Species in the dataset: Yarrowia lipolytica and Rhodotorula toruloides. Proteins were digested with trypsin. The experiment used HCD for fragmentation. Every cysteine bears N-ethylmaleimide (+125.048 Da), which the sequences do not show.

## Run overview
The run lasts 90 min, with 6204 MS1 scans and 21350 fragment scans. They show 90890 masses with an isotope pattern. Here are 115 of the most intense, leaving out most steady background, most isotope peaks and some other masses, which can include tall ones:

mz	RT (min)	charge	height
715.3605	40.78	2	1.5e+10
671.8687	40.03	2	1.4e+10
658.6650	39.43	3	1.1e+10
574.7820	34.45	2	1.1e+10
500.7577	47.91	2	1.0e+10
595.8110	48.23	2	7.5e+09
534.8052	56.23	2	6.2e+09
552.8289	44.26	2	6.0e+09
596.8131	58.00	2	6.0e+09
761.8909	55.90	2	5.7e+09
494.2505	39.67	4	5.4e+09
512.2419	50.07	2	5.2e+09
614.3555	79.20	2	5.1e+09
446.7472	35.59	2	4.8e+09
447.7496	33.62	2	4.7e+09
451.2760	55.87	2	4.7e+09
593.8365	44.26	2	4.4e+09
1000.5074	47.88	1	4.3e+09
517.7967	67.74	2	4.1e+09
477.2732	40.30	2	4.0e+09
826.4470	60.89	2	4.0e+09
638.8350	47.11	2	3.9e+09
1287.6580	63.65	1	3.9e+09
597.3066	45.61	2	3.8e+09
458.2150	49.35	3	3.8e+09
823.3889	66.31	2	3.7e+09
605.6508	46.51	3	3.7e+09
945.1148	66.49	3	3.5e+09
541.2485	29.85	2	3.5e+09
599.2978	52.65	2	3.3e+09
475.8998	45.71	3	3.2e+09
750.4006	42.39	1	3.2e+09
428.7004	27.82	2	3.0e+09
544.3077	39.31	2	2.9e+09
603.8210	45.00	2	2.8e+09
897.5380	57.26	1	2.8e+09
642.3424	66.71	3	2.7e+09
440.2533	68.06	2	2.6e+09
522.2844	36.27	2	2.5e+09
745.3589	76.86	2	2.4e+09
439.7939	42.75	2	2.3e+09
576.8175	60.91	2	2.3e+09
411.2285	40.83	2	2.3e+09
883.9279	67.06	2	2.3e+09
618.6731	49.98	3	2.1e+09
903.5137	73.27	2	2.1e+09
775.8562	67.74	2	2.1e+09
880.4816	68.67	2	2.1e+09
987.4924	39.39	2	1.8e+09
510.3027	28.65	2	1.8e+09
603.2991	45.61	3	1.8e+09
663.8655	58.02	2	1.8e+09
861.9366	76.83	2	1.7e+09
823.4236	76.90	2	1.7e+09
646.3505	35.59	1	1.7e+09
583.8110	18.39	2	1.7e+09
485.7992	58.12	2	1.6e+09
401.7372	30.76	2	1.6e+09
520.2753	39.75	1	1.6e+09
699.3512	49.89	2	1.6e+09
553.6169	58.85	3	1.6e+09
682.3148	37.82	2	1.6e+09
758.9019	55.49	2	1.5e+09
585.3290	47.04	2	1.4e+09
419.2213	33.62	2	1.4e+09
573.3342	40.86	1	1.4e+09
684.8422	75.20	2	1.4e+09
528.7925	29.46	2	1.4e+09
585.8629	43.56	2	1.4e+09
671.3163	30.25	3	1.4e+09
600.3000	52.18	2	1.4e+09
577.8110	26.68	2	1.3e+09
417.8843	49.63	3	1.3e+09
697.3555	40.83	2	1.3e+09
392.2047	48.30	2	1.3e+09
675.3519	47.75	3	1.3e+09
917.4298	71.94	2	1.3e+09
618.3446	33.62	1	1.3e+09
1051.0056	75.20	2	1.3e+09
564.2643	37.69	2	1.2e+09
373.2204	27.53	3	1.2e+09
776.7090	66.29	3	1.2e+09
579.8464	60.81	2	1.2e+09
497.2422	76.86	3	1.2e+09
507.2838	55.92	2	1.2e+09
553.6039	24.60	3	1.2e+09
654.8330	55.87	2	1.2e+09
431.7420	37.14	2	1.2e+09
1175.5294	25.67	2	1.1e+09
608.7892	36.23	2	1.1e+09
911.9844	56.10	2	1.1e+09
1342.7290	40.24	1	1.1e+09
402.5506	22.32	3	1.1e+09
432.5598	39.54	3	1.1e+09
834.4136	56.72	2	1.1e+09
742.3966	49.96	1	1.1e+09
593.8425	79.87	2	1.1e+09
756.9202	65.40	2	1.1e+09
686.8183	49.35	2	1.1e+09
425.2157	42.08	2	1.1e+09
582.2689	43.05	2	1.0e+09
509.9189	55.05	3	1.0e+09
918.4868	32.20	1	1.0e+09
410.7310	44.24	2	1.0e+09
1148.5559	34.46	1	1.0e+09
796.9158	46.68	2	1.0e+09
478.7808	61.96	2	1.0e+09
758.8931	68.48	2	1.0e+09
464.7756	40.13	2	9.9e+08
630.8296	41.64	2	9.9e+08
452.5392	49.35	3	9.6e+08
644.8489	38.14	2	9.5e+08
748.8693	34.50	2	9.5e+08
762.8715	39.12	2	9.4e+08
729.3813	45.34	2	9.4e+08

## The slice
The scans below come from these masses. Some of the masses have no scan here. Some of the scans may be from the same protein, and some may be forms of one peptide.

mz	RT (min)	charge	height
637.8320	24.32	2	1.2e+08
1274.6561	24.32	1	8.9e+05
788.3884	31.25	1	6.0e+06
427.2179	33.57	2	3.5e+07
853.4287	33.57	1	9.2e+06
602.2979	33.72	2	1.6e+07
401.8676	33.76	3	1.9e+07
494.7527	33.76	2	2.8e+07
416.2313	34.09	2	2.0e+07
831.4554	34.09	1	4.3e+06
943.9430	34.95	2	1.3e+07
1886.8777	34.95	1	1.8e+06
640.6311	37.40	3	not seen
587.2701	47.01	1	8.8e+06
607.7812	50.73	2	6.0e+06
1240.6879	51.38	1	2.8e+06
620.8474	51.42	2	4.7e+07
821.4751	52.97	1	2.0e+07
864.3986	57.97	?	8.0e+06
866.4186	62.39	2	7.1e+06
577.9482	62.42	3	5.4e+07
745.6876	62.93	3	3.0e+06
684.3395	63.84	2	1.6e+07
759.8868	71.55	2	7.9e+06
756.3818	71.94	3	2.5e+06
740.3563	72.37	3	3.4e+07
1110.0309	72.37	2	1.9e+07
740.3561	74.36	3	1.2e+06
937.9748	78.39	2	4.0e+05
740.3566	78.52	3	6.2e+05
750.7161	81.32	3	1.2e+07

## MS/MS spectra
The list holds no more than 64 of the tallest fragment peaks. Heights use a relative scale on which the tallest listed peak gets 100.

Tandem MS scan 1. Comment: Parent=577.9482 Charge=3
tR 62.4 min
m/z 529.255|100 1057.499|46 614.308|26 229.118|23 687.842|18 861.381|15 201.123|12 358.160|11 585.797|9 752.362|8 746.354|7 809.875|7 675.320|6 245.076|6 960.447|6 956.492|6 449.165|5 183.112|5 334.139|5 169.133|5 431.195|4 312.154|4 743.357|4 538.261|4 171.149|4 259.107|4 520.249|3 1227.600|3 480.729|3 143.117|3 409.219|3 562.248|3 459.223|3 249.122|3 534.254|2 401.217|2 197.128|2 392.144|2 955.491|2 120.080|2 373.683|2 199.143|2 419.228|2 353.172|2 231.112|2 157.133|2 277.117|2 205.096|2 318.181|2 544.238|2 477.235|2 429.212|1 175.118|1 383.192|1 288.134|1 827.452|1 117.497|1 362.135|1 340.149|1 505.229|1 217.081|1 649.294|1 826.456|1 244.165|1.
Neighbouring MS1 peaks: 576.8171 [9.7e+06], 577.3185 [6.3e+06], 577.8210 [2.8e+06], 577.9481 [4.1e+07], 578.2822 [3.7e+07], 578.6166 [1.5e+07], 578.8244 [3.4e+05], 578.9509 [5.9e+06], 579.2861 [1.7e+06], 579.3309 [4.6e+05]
Fragment ions:
* 175.118 = y1
* 409.219 = y3
* 538.261 = y4
* 675.320 = y5
* 746.354 = y6
* 373.683 = y6 2+
* 861.381 = y7
* 431.195 = y7 2+
* 960.447 = y8
* 480.729 = y8 2+
* 1057.499 = y9
* 529.255 = y9 2+
* 585.797 = y10 2+
* 1227.600 = y11
* 614.308 = y11 2+
* 687.842 = y12 2+
* 752.362 = y13 2+
* 809.875 = y14 2+
* 229.118 = b2
* 358.160 = b3
* 505.229 = b4
* 562.248 = b5
* 520.249 = y4-H2O
* 743.357 = y13-H2O 2+
* 340.149 = b3-H2O
* 544.238 = b5-H2O
* 201.123 = a2
* 477.235 = a4
* 534.254 = a5
* 169.133 = internal PV-CO
* 197.128 = internal PV
* 205.096 = internal FG
* 217.081 = internal DE-CO
* 245.076 = internal DE
* 249.122 = internal EF-CO
* 259.107 = internal EF-H2O
* 277.117 = internal EF
* 312.154 = internal PVD
* 318.181 = internal FGL
* 334.139 = internal EFG
* 383.192 = internal PVDA
* 392.144 = internal DEF
* 449.165 = internal DEFG
* 649.294 = internal PVDAHE
* 120.080 = F immonium
ID: LDEFGLPVDAHEYAR 0.99

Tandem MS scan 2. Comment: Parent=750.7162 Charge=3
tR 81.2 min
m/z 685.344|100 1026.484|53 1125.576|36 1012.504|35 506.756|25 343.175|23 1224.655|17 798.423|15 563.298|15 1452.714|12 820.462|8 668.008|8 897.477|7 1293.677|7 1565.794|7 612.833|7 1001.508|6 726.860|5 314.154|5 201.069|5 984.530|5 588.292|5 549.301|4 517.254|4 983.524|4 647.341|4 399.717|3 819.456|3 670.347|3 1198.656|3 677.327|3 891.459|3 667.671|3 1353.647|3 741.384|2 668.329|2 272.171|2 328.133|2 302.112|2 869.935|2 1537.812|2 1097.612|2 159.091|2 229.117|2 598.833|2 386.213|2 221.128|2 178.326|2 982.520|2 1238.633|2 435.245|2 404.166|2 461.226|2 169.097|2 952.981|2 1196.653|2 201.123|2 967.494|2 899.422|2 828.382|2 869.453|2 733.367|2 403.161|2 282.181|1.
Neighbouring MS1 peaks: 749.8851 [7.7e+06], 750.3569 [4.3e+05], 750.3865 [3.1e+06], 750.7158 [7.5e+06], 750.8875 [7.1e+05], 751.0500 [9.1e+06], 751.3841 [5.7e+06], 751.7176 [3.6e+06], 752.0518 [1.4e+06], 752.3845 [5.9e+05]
Fragment ions:
* 272.171 = y2
* 386.213 = y3
* 517.254 = y4
* 588.292 = y5
* 685.344 = y6
* 343.175 = y6 2+
* 1026.484 = y8
* 1238.633 = y10
* 670.347 = b6
* 741.384 = b7
* 897.477 = b9
* 1012.504 = b10
* 506.756 = b10 2+
* 563.298 = b11 2+
* 1224.655 = b12
* 612.833 = b12 2+
* 1452.714 = b13
* 726.860 = b13 2+
* 1565.794 = b14
* 1125.576 = parent 2+
* 169.097 = internal PA
* 201.123 = internal DL-CO
* 229.117 = internal DL
* 282.181 = internal IPA
* 328.133 = internal VC
ID: LADRVDAGVDLVCIPAMNPR 0.98
Likely interfering peptide: WDTLYPLYIDAK (2+, m/z 749.38): b2 302.112, b3 403.161, y7 819.456, y8 982.520, y10 1196.653

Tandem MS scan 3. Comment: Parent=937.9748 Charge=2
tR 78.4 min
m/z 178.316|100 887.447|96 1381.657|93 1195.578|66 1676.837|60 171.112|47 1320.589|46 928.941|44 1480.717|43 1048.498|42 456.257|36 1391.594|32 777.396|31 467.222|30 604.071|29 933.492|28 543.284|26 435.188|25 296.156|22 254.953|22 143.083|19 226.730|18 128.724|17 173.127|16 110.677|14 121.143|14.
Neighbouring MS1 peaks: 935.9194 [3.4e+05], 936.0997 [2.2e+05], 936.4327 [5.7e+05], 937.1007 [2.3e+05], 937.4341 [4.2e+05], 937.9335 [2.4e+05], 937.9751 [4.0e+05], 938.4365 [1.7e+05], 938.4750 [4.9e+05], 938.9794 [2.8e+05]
Fragment ions:
* 456.257 = y4
* 543.284 = y5
* 777.396 = y7
* 933.492 = y9
* 1048.498 = y10
* 1195.578 = y11
* 1381.657 = y12
* 1480.717 = y13
* 1676.837 = y15
* 887.447 = y16 2+
* 296.156 = b3
* 171.112 = a2
ID: TPPVVWFDGVAYSPPSR 0.99

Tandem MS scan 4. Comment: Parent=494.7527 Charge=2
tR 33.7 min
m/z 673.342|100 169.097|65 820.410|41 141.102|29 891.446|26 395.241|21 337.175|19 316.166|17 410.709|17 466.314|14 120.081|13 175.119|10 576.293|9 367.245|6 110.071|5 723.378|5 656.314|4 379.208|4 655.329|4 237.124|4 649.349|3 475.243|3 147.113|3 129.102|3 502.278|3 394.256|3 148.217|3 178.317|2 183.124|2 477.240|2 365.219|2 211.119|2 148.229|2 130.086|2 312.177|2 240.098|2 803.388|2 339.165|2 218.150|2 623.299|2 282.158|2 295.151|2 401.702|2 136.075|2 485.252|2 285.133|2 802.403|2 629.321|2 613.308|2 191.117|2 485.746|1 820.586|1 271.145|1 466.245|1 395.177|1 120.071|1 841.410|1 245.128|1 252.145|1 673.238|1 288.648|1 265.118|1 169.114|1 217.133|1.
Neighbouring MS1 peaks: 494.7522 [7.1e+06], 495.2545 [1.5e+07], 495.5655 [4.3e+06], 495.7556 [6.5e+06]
Fragment ions:
* 175.119 = y1
* 312.177 = y2
* 475.243 = y3
* 576.293 = y4
* 288.648 = y4 2+
* 673.342 = y5
* 337.175 = y5 2+
* 820.410 = y6
* 410.709 = y6 2+
* 891.446 = y7
* 169.097 = b2
* 316.166 = b3
* 295.151 = y2-NH3
* 655.329 = y5-H2O
* 656.314 = y5-NH3
* 802.403 = y6-H2O
* 803.388 = y6-NH3
* 401.702 = y6-H2O 2+
* 141.102 = a2
* 485.746 = parent-H2O 2+
* 217.133 = internal FP-CO
* 237.124 = internal TY-CO
* 245.128 = internal FP
* 265.118 = internal TY
* 110.071 = H immonium
* 120.081 = F immonium
* 136.075 = Y immonium
ID: PAFPTYHR 0.99

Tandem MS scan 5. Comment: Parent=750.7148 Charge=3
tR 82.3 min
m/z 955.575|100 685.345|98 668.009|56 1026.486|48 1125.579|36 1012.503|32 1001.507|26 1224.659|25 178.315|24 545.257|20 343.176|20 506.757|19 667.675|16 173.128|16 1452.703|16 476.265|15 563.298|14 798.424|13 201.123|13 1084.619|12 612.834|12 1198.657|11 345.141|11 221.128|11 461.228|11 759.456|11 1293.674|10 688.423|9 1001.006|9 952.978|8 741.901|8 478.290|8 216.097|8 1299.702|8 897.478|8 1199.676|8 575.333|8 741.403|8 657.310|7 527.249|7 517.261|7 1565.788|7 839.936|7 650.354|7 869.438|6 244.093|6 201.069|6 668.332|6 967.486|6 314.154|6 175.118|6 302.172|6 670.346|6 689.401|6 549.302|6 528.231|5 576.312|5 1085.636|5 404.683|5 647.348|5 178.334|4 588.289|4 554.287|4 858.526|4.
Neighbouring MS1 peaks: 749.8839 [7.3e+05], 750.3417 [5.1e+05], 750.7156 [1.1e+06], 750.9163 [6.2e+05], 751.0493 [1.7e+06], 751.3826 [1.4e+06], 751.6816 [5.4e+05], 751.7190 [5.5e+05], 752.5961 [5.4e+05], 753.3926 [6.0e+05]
Same precursor as scan 2. Recurring here: scan 2's b12 2+, b13, b14, y4, y5, y6, y6 2+ and y8.
Fragment ions:
* 175.118 = y1
* 517.261 = y4
* 588.289 = y5
* 685.345 = y6
* 343.176 = y6 2+
* 1026.486 = y8
* 670.346 = b6
* 741.403 = b7
* 798.424 = b8
* 897.478 = b9
* 1012.503 = b10
* 506.757 = b10 2+
* 1125.579 = b11
* 563.298 = b11 2+
* 1224.659 = b12
* 612.834 = b12 2+
* 1452.703 = b13
* 1565.788 = b14
* 668.332 = y11-H2O 2+
* 967.486 = y17-NH3 2+
* 554.287 = b11-H2O 2+
* 244.093 = internal DAG
ID: LADRVDAGVDLVCIPAMNPR 0.99

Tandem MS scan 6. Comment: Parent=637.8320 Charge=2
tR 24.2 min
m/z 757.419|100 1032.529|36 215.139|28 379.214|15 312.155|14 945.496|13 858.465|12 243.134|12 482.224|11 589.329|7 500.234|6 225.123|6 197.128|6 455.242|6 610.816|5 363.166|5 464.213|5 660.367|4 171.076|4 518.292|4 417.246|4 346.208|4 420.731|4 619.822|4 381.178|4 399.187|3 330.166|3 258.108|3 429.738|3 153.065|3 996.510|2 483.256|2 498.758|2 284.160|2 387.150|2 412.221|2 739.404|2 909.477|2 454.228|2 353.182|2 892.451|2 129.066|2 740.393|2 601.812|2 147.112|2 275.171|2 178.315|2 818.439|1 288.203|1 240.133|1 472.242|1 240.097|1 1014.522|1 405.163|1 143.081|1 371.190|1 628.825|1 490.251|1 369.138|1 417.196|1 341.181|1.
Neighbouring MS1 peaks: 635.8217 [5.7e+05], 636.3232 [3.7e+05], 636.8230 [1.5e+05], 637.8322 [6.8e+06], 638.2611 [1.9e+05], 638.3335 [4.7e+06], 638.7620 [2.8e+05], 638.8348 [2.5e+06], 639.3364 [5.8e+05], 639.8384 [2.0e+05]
Fragment ions:
* 147.112 = y1
* 275.171 = y2
* 346.208 = y3
* 417.246 = y4
* 518.292 = y5
* 589.329 = y6
* 660.367 = y7
* 757.419 = y8
* 379.214 = y8 2+
* 858.465 = y9
* 429.738 = y9 2+
* 945.496 = y10
* 1032.529 = y11
* 243.134 = b2
* 330.166 = b3
* 417.196 = b4
* 739.404 = y8-H2O
* 740.393 = y8-NH3
* 420.731 = y9-H2O 2+
* 1014.522 = y11-H2O
* 225.123 = b2-H2O
* 312.155 = b3-H2O
* 399.187 = b4-H2O
* 500.234 = b5-H2O
* 215.139 = a2
* 628.825 = parent-H2O 2+
* 143.081 = internal AA
* 240.133 = internal PAA
* 341.181 = internal TPAA
* 412.221 = internal PAATA
* 483.256 = internal PAATAA
ID: ELSSTPAATAAQK 0.99

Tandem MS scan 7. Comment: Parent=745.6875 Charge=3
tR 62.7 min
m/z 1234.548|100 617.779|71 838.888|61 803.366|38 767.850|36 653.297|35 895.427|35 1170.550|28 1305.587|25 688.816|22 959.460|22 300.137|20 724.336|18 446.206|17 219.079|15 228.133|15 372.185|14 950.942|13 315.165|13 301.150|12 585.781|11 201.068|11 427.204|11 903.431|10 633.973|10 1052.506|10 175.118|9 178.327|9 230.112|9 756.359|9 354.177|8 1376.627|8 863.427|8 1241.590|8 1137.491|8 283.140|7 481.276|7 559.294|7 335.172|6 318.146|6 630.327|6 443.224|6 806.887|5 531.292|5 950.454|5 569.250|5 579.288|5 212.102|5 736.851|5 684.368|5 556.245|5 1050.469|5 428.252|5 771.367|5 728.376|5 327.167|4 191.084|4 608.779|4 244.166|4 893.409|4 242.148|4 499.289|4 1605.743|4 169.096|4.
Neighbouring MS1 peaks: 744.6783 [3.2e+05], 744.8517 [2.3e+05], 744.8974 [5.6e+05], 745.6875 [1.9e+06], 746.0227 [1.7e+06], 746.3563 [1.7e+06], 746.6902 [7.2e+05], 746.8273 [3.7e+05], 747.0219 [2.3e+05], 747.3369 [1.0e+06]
Fragment ions:
* 175.118 = y1
* 427.204 = y3
* 556.245 = y4
* 335.172 = y5 2+
* 756.359 = y6
* 903.431 = y7
* 1050.469 = y8
* 1137.491 = y9
* 569.250 = y9 2+
* 1234.548 = y10
* 617.779 = y10 2+
* 1305.587 = y11
* 653.297 = y11 2+
* 1376.627 = y12
* 688.816 = y12 2+
* 724.336 = y13 2+
* 767.850 = y14 2+
* 1605.743 = y15
* 803.366 = y15 2+
* 838.888 = y16 2+
* 895.427 = y17 2+
* 959.460 = y18 2+
* 1052.506 = y20 2+
* 219.079 = b2
* 318.146 = b3
* 446.206 = b4
* 559.294 = b5
* 630.327 = b6
* 1170.550 = y10-CH4SO
* 585.781 = y10-CH4SO 2+
* 608.779 = y10-H2O 2+
* 1241.590 = y11-CH4SO
* 806.887 = y16-CH4SO 2+
* 863.427 = y17-CH4SO 2+
* 950.454 = y18-H2O 2+
* 950.942 = y18-NH3 2+
* 201.068 = b2-H2O
* 300.137 = b3-H2O
* 771.367 = b8-NH3
* 191.084 = a2
* 531.292 = a5
* 169.096 = internal AP
* 212.102 = internal AAS-H2O
* 228.133 = internal VQ
* 230.112 = internal AAS
* 242.148 = internal QL
* 301.150 = internal AASA
* 315.165 = internal SVQ
* 327.167 = internal AAPS
* 428.252 = internal SVQL
ID: MSVQLAASAAAPSM(ox)FSLEHDR 0.99

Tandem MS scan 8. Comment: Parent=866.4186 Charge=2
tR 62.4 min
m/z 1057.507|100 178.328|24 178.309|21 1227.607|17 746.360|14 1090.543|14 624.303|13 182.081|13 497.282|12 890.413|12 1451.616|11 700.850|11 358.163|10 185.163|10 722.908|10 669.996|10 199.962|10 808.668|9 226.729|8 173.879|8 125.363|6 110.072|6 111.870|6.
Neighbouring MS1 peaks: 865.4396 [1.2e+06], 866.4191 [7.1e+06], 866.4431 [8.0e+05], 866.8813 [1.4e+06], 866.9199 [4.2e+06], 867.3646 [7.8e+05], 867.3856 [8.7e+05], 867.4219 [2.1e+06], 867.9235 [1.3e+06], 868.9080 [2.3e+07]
Same neutral mass as scan 1, at another charge and at about the same time. Recurring here: scan 1's b3, y6 and y11.
Fragment ions:
* 746.360 = y6
* 1227.607 = y11
* 358.163 = b3
* 1057.507 = b10
* 110.072 = H immonium
ID: LDEFGLPVDAHEYAR 0.90

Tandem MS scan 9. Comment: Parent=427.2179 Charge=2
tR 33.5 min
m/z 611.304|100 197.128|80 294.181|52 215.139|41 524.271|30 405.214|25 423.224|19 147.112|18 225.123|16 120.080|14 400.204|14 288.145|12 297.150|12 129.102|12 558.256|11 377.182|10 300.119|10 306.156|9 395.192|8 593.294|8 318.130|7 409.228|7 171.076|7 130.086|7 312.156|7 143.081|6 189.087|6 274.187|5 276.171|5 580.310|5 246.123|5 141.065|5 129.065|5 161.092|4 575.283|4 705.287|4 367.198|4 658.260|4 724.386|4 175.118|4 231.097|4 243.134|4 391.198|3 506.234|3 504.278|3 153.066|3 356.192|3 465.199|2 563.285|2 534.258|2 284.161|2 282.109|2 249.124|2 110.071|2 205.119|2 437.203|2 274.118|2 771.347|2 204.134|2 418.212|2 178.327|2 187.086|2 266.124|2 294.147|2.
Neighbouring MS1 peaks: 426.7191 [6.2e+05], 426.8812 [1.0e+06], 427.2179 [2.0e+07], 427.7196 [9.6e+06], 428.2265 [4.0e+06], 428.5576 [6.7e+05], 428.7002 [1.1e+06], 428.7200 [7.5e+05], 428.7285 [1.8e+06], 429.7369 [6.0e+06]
Fragment ions:
* 147.112 = y1
* 294.181 = y2
* 423.224 = y3
* 524.271 = y4
* 611.304 = y5
* 306.156 = y5 2+
* 724.386 = y6
* 243.134 = b2
* 129.102 = y1-H2O
* 130.086 = y1-NH3
* 276.171 = y2-H2O
* 405.214 = y3-H2O
* 593.294 = y5-H2O
* 297.150 = y5-H2O 2+
* 225.123 = b2-H2O
* 312.156 = b3-H2O
* 215.139 = a2
* 418.212 = parent-H2O 2+
* 161.092 = internal ST-CO
* 171.076 = internal ST-H2O
* 189.087 = internal ST
* 231.097 = internal TE
* 300.119 = internal STE-H2O
* 318.130 = internal STE
* 465.199 = internal STEF
* 120.080 = F immonium
ID: ELSTEFK 0.99

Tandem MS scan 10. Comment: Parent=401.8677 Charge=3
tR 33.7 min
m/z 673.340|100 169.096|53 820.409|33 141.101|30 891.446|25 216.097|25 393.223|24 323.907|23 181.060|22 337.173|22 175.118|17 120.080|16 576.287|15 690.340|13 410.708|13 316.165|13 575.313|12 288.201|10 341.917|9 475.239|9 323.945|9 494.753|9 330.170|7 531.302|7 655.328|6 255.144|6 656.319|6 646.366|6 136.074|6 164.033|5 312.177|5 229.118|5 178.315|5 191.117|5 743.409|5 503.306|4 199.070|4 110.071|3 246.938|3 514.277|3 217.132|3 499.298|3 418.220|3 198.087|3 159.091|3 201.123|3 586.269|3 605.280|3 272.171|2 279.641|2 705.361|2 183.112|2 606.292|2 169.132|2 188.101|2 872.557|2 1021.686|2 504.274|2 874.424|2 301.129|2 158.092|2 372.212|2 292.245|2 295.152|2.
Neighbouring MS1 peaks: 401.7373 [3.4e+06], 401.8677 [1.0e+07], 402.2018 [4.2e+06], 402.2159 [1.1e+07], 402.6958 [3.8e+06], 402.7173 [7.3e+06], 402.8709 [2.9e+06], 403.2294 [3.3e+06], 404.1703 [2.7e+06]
Relative to scan 4, the neutral mass is about 215.09 Da heavier. The two peak together, so the shorter may have broken off the longer in the ion source. Shared peaks include that scan's y2, y3, y4, y5, y5 2+, y6, y6 2+ and y7.
Fragment ions:
* 175.118 = y1
* 312.177 = y2
* 475.239 = y3
* 576.287 = y4
* 673.340 = y5
* 337.173 = y5 2+
* 820.409 = y6
* 410.708 = y6 2+
* 891.446 = y7
* 494.753 = y8 2+
* 330.170 = y8 3+
* 216.097 = b2
* 158.092 = y1-NH3
* 295.152 = y2-NH3
* 279.641 = y4-H2O 2+
* 655.328 = y5-H2O
* 656.319 = y5-NH3
* 198.087 = b2-H2O
* 199.070 = b2-NH3
* 188.101 = a2
* 141.101 = internal PA-CO
* 169.096 = internal PA
* 301.129 = internal YH
* 316.165 = internal PAF
* 110.071 = H immonium
* 120.080 = F immonium
* 136.074 = Y immonium
ID: SQPAFPTYHR 0.99

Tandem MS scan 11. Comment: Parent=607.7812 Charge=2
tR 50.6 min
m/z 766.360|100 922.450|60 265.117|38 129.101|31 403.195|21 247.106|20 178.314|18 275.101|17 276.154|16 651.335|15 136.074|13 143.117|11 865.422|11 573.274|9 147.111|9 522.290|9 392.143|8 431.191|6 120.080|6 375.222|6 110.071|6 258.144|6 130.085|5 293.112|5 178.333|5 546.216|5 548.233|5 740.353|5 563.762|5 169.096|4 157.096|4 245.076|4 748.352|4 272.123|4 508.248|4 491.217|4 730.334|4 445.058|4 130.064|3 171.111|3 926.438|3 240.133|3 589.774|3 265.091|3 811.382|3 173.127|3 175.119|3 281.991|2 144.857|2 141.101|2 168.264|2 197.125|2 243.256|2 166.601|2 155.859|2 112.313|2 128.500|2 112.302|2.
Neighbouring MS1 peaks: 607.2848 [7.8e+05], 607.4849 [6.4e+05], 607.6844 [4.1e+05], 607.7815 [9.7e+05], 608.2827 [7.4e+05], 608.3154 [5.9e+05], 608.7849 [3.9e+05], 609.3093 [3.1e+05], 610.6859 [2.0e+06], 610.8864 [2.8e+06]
Fragment ions:
* 147.111 = y1
* 276.154 = y2
* 375.222 = y3
* 522.290 = y4
* 651.335 = y5
* 766.360 = y6
* 865.422 = y7
* 922.450 = y8
* 293.112 = b2
* 129.101 = y1-H2O
* 130.085 = y1-NH3
* 258.144 = y2-H2O
* 748.352 = y6-H2O
* 275.101 = b2-H2O
* 431.191 = b4-H2O
* 546.216 = b5-H2O
* 265.117 = a2
* 157.096 = internal GV
* 245.076 = internal DE
* 272.123 = internal GVD
* 392.143 = internal DEF
* 120.080 = F immonium
* 136.074 = Y immonium
ID: EYGVDEFVEK 0.99

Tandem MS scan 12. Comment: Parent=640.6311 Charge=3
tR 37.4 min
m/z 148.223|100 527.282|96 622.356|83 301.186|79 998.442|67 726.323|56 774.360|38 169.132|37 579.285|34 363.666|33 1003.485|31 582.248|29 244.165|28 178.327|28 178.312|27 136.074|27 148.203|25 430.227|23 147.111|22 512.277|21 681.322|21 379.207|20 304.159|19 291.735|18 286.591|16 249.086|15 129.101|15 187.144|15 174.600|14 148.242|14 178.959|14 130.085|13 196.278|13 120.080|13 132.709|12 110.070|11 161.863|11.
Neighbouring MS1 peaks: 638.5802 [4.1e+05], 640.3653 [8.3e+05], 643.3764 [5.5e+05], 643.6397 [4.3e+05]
Fragment ions:
* 304.159 = y2
* 582.248 = y4
* 681.322 = y5
* 998.442 = y8
* 579.285 = b5
* 726.323 = b6
* 363.666 = b6 2+
* 110.070 = H immonium
* 136.074 = Y immonium
ID: VHVDQM(ox)PVESTVYDER 0.90

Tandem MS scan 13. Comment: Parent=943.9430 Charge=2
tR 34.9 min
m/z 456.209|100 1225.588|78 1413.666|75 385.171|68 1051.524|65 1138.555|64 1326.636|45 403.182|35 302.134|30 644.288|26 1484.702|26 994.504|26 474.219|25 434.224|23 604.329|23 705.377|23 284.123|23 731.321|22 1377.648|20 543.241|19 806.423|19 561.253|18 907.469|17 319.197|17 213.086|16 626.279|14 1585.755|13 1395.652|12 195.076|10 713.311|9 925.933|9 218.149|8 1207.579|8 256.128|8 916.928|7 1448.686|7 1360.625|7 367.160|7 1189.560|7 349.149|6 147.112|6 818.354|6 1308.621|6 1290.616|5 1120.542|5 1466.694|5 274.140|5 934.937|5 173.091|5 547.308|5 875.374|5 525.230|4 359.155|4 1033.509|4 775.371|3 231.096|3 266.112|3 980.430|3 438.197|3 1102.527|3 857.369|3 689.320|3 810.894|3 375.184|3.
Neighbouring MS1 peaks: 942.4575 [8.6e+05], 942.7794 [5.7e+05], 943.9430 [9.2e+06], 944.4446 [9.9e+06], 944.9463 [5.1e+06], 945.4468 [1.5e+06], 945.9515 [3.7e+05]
Fragment ions:
* 147.112 = y1
* 218.149 = y2
* 319.197 = y3
* 434.224 = y4
* 547.308 = y5
* 604.329 = y6
* 705.377 = y7
* 806.423 = y8
* 907.469 = y9
* 994.504 = y10
* 1051.524 = y11
* 1138.555 = y12
* 1225.588 = y13
* 1326.636 = y14
* 1413.666 = y15
* 1484.702 = y16
* 1585.755 = y17
* 231.096 = b2
* 302.134 = b3
* 403.182 = b4
* 474.219 = b5
* 561.253 = b6
* 1033.509 = y11-H2O
* 1120.542 = y12-H2O
* 1207.579 = y13-H2O
* 1308.621 = y14-H2O
* 1395.652 = y15-H2O
* 1466.694 = y16-H2O
* 213.086 = b2-H2O
* 284.123 = b3-H2O
* 385.171 = b4-H2O
* 456.209 = b5-H2O
* 543.241 = b6-H2O
* 644.288 = b7-H2O
* 731.321 = b8-H2O
* 818.354 = b9-H2O
* 875.374 = b10-H2O
* 274.140 = a3
* 375.184 = a4
* 934.937 = parent-H2O 2+
* 173.091 = internal TA
ID: (ac)-STATASTSSGSTTTGLDTAK 0.99

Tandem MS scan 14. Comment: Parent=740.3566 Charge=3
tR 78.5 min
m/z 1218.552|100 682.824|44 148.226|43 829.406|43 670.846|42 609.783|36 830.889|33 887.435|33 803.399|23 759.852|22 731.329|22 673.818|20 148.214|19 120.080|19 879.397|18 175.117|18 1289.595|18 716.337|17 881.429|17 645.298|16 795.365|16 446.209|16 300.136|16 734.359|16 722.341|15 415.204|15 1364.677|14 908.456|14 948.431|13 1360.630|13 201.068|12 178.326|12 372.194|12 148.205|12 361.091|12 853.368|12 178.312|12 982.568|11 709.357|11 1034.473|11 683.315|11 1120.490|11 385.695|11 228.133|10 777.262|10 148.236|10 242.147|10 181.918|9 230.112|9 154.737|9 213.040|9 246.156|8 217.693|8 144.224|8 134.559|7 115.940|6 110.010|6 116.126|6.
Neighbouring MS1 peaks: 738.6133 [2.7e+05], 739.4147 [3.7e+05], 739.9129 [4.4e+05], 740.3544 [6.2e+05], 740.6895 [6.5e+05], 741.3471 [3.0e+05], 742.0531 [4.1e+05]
Compared with scan 7, the neutral mass is about 15.99 Da lighter. The peaks in common include that scan's b4 and y1. Moved by the same mass, divided by the ion's charge: scan 7's y8 to 1034.473, y10 to 1218.552, y10 2+ to 609.783, y11 to 1289.595, y11 2+ to 645.298.
Fragment ions:
* 175.117 = y1
* 1034.473 = y8
* 1218.552 = y10
* 609.783 = y10 2+
* 1289.595 = y11
* 645.298 = y11 2+
* 1360.630 = y12
* 716.337 = y13 2+
* 759.852 = y14 2+
* 795.365 = y15 2+
* 830.889 = y16 2+
* 887.435 = y17 2+
* 446.209 = b4
* 201.068 = b2-H2O
* 300.136 = b3-H2O
* 734.359 = parent-H2O 3+
* 228.133 = internal VQ
* 230.112 = internal AAS
* 120.080 = F immonium
ID: MSVQLAASAAAPSMFSLEHDR 0.99

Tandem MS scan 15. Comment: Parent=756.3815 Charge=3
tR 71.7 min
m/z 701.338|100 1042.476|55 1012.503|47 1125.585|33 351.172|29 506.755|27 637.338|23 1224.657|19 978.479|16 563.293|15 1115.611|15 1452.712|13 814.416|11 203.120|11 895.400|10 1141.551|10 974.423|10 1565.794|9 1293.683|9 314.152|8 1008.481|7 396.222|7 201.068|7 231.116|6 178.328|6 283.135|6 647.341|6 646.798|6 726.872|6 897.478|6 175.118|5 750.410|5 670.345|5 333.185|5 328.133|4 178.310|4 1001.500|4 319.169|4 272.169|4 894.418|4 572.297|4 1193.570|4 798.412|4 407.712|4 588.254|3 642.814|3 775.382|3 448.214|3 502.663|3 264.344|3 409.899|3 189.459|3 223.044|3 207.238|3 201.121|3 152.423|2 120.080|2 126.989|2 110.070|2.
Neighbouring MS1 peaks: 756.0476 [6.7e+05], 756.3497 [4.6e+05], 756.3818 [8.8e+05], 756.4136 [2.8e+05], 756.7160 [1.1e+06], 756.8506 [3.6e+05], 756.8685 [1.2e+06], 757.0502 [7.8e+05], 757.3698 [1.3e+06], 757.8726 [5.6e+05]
Fragment ions:
* 175.118 = y1
* 272.169 = y2
* 701.338 = y6
* 351.172 = y6 2+
* 814.416 = y7
* 407.712 = y7 2+
* 1042.476 = y8
* 1141.551 = y9
* 670.345 = b6
* 798.412 = b8
* 897.478 = b9
* 1012.503 = b10
* 506.755 = b10 2+
* 1125.585 = b11
* 563.293 = b11 2+
* 1224.657 = b12
* 1452.712 = b13
* 1565.794 = b14
* 637.338 = y6-CH4SO
* 978.479 = y8-CH4SO
* 328.133 = internal VC
ID: LADRVDAGVDLVCIPAM(ox)NPR isolated at M+1 0.98

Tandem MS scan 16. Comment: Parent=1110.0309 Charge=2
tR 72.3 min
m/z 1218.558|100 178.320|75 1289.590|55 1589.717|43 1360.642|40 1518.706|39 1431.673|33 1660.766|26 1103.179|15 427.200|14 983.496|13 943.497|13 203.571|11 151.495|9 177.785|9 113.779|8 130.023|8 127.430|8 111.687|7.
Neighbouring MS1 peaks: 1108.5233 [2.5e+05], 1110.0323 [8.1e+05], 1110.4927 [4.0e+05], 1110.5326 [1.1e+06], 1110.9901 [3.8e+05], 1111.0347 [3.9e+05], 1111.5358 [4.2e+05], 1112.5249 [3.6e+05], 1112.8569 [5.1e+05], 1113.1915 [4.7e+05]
The same neutral mass as scan 14, in a different charge state, but 6 min earlier. The peaks in common include scan 14's y10, y11 and y12.
Fragment ions:
* 427.200 = y3
* 1218.558 = y10
* 1289.590 = y11
* 1360.642 = y12
* 1431.673 = y13
* 1518.706 = y14
* 1589.717 = y15
* 1660.766 = y16
* 983.496 = b11-H2O
ID: MSVQLAASAAAPSMFSLEHDR 0.90

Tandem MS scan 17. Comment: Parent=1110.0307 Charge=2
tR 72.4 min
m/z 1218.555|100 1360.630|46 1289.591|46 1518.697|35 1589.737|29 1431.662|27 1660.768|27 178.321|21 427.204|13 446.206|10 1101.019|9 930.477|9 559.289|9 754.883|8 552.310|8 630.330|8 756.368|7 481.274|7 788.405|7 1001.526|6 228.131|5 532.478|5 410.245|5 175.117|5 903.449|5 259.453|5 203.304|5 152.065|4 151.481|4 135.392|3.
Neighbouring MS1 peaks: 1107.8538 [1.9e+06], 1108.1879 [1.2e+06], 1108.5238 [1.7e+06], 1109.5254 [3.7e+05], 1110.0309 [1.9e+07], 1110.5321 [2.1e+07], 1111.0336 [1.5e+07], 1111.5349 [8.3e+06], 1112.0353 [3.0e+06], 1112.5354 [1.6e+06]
The same precursor as scan 16 and at about the same time. Shared peaks include scan 16's y3, y10, y11, y12, y13, y14, y15 and y16.
Fragment ions:
* 175.117 = y1
* 427.204 = y3
* 756.368 = y6
* 1218.555 = y10
* 1289.591 = y11
* 1360.630 = y12
* 1431.662 = y13
* 1518.697 = y14
* 1589.737 = y15
* 1660.768 = y16
* 446.206 = b4
* 559.289 = b5
* 630.330 = b6
* 788.405 = b8
* 930.477 = b10
* 1101.019 = parent-H2O 2+
ID: MSVQLAASAAAPSMFSLEHDR 0.99

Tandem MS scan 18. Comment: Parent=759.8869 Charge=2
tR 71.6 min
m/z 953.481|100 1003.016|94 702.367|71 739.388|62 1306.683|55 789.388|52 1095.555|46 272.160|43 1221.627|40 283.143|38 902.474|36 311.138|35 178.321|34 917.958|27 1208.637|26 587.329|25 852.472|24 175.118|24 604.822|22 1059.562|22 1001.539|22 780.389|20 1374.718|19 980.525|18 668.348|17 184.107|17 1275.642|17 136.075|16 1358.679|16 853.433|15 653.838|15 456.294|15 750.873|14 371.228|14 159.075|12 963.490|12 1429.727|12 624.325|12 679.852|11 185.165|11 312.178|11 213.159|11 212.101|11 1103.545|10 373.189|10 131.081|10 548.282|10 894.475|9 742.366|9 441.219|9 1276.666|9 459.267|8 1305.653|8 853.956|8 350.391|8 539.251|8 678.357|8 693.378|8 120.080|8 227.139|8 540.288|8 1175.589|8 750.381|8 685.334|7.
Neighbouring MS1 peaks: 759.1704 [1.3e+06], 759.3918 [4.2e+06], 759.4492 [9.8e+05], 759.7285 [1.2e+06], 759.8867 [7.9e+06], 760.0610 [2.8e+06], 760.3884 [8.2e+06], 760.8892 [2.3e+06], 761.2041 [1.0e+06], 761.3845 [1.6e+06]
Fragment ions: no ion series assigned
ID: no reliable match

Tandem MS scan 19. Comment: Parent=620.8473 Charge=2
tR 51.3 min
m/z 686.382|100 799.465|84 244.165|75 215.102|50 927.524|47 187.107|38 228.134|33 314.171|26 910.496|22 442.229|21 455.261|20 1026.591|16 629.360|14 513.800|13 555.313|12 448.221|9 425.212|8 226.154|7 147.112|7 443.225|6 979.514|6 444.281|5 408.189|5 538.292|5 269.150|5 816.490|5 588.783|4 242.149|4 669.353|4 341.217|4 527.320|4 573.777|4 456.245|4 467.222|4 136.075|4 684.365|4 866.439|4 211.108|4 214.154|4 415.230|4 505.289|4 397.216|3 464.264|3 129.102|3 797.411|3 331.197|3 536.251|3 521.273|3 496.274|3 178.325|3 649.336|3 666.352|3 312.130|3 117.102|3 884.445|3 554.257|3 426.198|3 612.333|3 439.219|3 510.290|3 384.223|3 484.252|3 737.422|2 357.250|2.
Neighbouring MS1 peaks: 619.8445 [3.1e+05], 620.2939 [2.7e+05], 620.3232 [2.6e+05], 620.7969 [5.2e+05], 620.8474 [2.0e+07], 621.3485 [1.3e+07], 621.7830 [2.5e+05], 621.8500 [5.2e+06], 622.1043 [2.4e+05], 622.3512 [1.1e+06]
Fragment ions:
* 147.112 = y1
* 244.165 = y2
* 357.250 = y3
* 444.281 = y4
* 629.360 = y6
* 686.382 = y7
* 799.465 = y8
* 927.524 = y9
* 464.264 = y9 2+
* 1026.591 = y10
* 513.800 = y10 2+
* 215.102 = b2
* 314.171 = b3
* 442.229 = b4
* 555.313 = b5
* 612.333 = b6
* 669.353 = b7
* 797.411 = b8
* 884.445 = b9
* 129.102 = y1-H2O
* 226.154 = y2-H2O
* 910.496 = y9-NH3
* 455.261 = y9-H2O 2+
* 505.289 = y10-NH3 2+
* 538.292 = b5-NH3
* 866.439 = b9-H2O
* 979.514 = b10-H2O
* 187.107 = a2
* 527.320 = a5
* 214.154 = internal QL-CO
* 228.134 = internal VQ
* 242.149 = internal QL
* 341.217 = internal VQL
ID: DVVQLGGQSIPK 0.99

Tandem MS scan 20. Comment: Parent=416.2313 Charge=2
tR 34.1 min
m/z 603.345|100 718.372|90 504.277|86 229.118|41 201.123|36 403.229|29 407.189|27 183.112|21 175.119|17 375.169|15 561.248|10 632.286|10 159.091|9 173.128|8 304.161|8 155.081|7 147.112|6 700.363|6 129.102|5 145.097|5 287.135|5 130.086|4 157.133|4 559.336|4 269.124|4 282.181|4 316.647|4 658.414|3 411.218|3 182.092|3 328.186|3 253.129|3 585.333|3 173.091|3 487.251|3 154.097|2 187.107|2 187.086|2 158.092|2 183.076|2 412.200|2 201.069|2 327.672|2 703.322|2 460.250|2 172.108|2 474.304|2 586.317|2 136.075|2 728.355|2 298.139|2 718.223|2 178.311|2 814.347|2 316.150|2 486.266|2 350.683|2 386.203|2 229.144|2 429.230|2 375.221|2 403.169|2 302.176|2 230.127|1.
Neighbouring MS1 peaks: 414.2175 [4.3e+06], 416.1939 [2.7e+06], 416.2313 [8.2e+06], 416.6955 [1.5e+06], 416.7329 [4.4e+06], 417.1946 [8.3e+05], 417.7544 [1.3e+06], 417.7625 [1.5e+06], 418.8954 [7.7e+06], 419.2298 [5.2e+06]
Fragment ions:
* 175.119 = y1
* 304.161 = y2
* 403.229 = y3
* 504.277 = y4
* 603.345 = y5
* 302.176 = y5 2+
* 718.372 = y6
* 229.118 = b2
* 328.186 = b3
* 429.230 = b4
* 158.092 = y1-NH3
* 287.135 = y2-NH3
* 386.203 = y3-NH3
* 486.266 = y4-H2O
* 487.251 = y4-NH3
* 585.333 = y5-H2O
* 586.317 = y5-NH3
* 700.363 = y6-H2O
* 350.683 = y6-H2O 2+
* 201.123 = a2
* 298.139 = internal DVT-H2O
* 316.150 = internal DVT
ID: LDVTVER 0.95

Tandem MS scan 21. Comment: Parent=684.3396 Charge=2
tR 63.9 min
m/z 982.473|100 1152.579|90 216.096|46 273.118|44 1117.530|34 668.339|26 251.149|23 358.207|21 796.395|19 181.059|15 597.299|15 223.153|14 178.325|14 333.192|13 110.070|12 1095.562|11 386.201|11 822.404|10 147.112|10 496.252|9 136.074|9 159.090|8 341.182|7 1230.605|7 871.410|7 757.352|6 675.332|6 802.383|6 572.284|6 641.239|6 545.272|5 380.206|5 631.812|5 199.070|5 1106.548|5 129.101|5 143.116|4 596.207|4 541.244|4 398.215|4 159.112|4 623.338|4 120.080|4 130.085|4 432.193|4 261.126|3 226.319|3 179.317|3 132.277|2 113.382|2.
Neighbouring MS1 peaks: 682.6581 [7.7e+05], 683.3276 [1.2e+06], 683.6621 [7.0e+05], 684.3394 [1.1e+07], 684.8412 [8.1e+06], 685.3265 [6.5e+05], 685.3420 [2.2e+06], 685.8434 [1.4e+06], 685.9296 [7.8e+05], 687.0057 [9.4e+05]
Fragment ions:
* 147.112 = y1
* 333.192 = y2
* 496.252 = y3
* 597.299 = y4
* 668.339 = y5
* 796.395 = y6
* 982.473 = y7
* 1095.562 = y8
* 1152.579 = y9
* 216.096 = b2
* 273.118 = b3
* 386.201 = b4
* 572.284 = b5
* 129.101 = y1-H2O
* 130.085 = y1-NH3
* 631.812 = y10-H2O 2+
* 199.070 = b2-NH3
* 358.207 = a4
* 675.332 = parent-H2O 2+
* 136.074 = Y immonium
* 159.090 = W immonium
ID: SQGIWQATYWK 0.99

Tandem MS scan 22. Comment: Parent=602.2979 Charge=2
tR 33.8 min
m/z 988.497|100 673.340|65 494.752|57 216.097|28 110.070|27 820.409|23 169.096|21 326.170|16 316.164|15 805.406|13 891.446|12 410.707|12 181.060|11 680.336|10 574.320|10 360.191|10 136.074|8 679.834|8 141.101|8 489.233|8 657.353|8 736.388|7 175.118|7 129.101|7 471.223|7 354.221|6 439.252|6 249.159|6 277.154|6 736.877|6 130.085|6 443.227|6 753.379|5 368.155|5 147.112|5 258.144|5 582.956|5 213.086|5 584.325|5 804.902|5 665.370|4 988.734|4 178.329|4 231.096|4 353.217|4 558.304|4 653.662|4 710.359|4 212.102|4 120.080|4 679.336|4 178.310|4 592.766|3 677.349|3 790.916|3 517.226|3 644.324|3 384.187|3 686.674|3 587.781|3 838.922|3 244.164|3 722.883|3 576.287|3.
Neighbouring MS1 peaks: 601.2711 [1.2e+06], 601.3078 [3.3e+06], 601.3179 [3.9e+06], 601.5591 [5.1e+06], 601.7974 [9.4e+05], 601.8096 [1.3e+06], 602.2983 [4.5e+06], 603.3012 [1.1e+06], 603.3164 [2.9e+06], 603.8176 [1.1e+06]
Same neutral mass as scan 10, at another charge and at about the same time. The peaks in common include that scan's b2, y1, y4, y5, y6, y6 2+, y7 and y8 2+.
Fragment ions:
* 175.118 = y1
* 576.287 = y4
* 673.340 = y5
* 820.409 = y6
* 410.707 = y6 2+
* 891.446 = y7
* 988.497 = y8
* 494.752 = y8 2+
* 216.097 = b2
* 384.187 = b4
* 141.101 = internal PA-CO
* 169.096 = internal PA
* 316.164 = internal PAF
* 110.070 = H immonium
* 120.080 = F immonium
* 136.074 = Y immonium
ID: SQPAFPTYHR 0.99

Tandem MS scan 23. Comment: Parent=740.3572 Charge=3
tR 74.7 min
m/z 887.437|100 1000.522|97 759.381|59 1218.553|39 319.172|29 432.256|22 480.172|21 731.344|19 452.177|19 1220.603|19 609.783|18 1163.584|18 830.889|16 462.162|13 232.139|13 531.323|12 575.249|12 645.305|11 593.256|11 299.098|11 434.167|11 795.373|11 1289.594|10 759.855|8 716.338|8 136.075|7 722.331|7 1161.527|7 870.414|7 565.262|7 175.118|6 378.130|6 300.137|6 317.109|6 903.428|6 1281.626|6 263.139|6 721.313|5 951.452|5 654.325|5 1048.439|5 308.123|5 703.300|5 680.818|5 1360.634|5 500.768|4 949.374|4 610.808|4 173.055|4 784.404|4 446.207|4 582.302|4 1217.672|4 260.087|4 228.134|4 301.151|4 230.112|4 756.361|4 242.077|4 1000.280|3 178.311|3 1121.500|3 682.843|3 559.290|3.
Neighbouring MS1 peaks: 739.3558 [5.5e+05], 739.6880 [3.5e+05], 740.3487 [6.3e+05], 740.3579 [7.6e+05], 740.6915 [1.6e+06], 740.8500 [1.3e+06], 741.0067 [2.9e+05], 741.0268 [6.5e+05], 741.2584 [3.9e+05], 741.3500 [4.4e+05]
The same precursor as scan 14, but 4 min earlier. Shared peaks include scan 14's y11, y11 2+, y12, y13 2+, y14 2+, y15 2+, y16 2+ and y17 2+.
Fragment ions:
* 175.118 = y1
* 756.361 = y6
* 903.428 = y7
* 1121.500 = y9
* 1218.553 = y10
* 609.783 = y10 2+
* 1289.594 = y11
* 645.305 = y11 2+
* 1360.634 = y12
* 680.818 = y12 2+
* 716.338 = y13 2+
* 759.855 = y14 2+
* 795.373 = y15 2+
* 830.889 = y16 2+
* 887.437 = y17 2+
* 951.452 = y18 2+
* 446.207 = b4
* 559.290 = b5
* 300.137 = b3-H2O
* 230.112 = internal AAS
* 301.151 = internal AASA
ID: MSVQLAASAAAPSMFSLEHDR 0.99
Likely interfering peptide: DGSGYLQCVLSGR (2+, m/z 740.35): b2 173.055, y2 232.139, b3 260.087, b4 317.109, y3 319.172, y4 432.256, b5 480.172, y5 531.323, b6 593.256, b7 721.313, y6 759.381, b8 949.374, y8 1000.522, b9 1048.439, b10 1161.527, y9 1163.584, y10 1220.603

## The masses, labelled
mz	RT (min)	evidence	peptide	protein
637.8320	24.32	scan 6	ELSSTPAATAAQK	Nucleoporin nup189 (A0A0K3CTW7)
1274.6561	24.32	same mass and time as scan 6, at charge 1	ELSSTPAATAAQK	Nucleoporin nup189 (A0A0K3CTW7)
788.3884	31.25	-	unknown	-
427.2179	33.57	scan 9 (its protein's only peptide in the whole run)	ELSTEFK	RED-like N-terminal domain-containing protein (A0A0K3CBE8) (rests on one peptide)
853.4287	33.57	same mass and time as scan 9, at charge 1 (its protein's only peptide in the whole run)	ELSTEFK	RED-like N-terminal domain-containing protein (A0A0K3CBE8) (rests on one peptide)
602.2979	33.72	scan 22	SQPAFPTYHR	GPR1/FUN34/yaaH family-domain containing protein (A0A2T0A9X5)
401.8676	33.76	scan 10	SQPAFPTYHR	GPR1/FUN34/yaaH family-domain containing protein (A0A2T0A9X5)
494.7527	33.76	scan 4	PAFPTYHR	GPR1/FUN34/yaaH family-domain containing protein (A0A2T0A9X5)
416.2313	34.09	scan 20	LDVTVER	Nucleoporin nup189 (A0A0K3CTW7)
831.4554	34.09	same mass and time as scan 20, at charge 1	LDVTVER	Nucleoporin nup189 (A0A0K3CTW7)
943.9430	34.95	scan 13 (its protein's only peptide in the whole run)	(ac)-STATASTSSGSTTTGLDTAK	BY PROTMAP: gi|472584969|gb|EMS22544.1| transcription initiation factor TFIIE subunit alpha [Rhodosporidium toruloides NP11] gi|647400895|emb|CDR46750.1| RHTO0S13e00958g1_1 [Rhodosporidium toruloides] (A0A0K3CRT1) (rests on one peptide)
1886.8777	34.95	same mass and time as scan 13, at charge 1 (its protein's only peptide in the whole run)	(ac)-STATASTSSGSTTTGLDTAK	BY PROTMAP: gi|472584969|gb|EMS22544.1| transcription initiation factor TFIIE subunit alpha [Rhodosporidium toruloides NP11] gi|647400895|emb|CDR46750.1| RHTO0S13e00958g1_1 [Rhodosporidium toruloides] (A0A0K3CRT1) (rests on one peptide)
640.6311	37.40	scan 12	VHVDQM(ox)PVESTVYDER	DIS3-like exonuclease 2 (A0A0K3CRX3)
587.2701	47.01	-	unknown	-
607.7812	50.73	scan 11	EYGVDEFVEK	Nucleoporin nup189 (A0A0K3CTW7)
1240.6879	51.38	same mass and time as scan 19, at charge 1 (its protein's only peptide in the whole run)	DVVQLGGQSIPK	RHTO0S06e07052g1_1 (A0A061AW16) (rests on one peptide)
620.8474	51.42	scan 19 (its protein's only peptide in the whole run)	DVVQLGGQSIPK	RHTO0S06e07052g1_1 (A0A061AW16) (rests on one peptide)
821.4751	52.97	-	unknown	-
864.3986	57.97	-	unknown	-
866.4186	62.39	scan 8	LDEFGLPVDAHEYAR	DIS3-like exonuclease 2 (A0A0K3CRX3)
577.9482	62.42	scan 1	LDEFGLPVDAHEYAR	DIS3-like exonuclease 2 (A0A0K3CRX3)
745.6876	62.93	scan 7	MSVQLAASAAAPSM(ox)FSLEHDR	BY PROTMAP: gi|472583183|gb|EMS20837.1| mitochondrial import receptor subunit TOM40 [Rhodosporidium toruloides NP11] gi|647397407|emb|CDR40390.1| RHTO0S05e02762g1_1 [Rhodosporidium toruloides] (A0A0K3CK86)
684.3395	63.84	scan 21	SQGIWQATYWK	BY PROTMAP: gi|472583183|gb|EMS20837.1| mitochondrial import receptor subunit TOM40 [Rhodosporidium toruloides NP11] gi|647397407|emb|CDR40390.1| RHTO0S05e02762g1_1 [Rhodosporidium toruloides] (A0A0K3CK86)
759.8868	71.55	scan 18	unknown	-
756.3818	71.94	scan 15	LADRVDAGVDLVCIPAM(ox)NPR isolated at M+1	BY PROTMAP: gi|472583183|gb|EMS20837.1| mitochondrial import receptor subunit TOM40 [Rhodosporidium toruloides NP11] gi|647397407|emb|CDR40390.1| RHTO0S05e02762g1_1 [Rhodosporidium toruloides] (A0A0K3CK86)
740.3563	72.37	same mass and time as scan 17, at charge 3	MSVQLAASAAAPSMFSLEHDR	BY PROTMAP: gi|472583183|gb|EMS20837.1| mitochondrial import receptor subunit TOM40 [Rhodosporidium toruloides NP11] gi|647397407|emb|CDR40390.1| RHTO0S05e02762g1_1 [Rhodosporidium toruloides] (A0A0K3CK86)
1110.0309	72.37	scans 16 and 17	MSVQLAASAAAPSMFSLEHDR	BY PROTMAP: gi|472583183|gb|EMS20837.1| mitochondrial import receptor subunit TOM40 [Rhodosporidium toruloides NP11] gi|647397407|emb|CDR40390.1| RHTO0S05e02762g1_1 [Rhodosporidium toruloides] (A0A0K3CK86)
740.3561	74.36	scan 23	MSVQLAASAAAPSMFSLEHDR	BY PROTMAP: gi|472583183|gb|EMS20837.1| mitochondrial import receptor subunit TOM40 [Rhodosporidium toruloides NP11] gi|647397407|emb|CDR40390.1| RHTO0S05e02762g1_1 [Rhodosporidium toruloides] (A0A0K3CK86)
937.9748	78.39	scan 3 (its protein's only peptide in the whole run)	TPPVVWFDGVAYSPPSR	Uncharacterized protein (A0A2T0AC63) (rests on one peptide)
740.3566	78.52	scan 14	MSVQLAASAAAPSMFSLEHDR	BY PROTMAP: gi|472583183|gb|EMS20837.1| mitochondrial import receptor subunit TOM40 [Rhodosporidium toruloides NP11] gi|647397407|emb|CDR40390.1| RHTO0S05e02762g1_1 [Rhodosporidium toruloides] (A0A0K3CK86)
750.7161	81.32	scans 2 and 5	LADRVDAGVDLVCIPAMNPR	BY PROTMAP: gi|472583183|gb|EMS20837.1| mitochondrial import receptor subunit TOM40 [Rhodosporidium toruloides NP11] gi|647397407|emb|CDR40390.1| RHTO0S05e02762g1_1 [Rhodosporidium toruloides] (A0A0K3CK86)

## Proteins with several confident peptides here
- Scans 1, 8 and 12: 2 peptides of DIS3-like exonuclease 2 (FGENESH: predicted gene_11.273, A0A0K3CRX3). These scans cover residues 1059-1073 and 1302-1317 of its 1450 residues.
- Scans 2, 5, 7, 14, 15, 16, 17, 21 and 23: 3 peptides of BY PROTMAP: gi|472583183|gb|EMS20837.1| mitochondrial import receptor subunit TOM40 [Rhodosporidium toruloides NP11] gi|647397407|emb|CDR40390.1| RHTO0S05e02762g1_1 [Rhodosporidium toruloides] (FGENESH: predicted gene_6.424, A0A0K3CK86). These scans cover residues 152-172, 257-267 and 269-288 of its 376 residues.
- Scans 4, 10 and 22: 2 peptides of GPR1/FUN34/yaaH family-domain containing protein (AAT19DRAFT_13824, A0A2T0A9X5). These scans cover residues 68-77 of its 318 residues.
- Scans 6, 11 and 20: 3 peptides of Nucleoporin nup189 (FGENESH: predicted gene_14.92, A0A0K3CTW7). These scans cover residues 146-158, 318-324 and 511-520 of its 982 residues.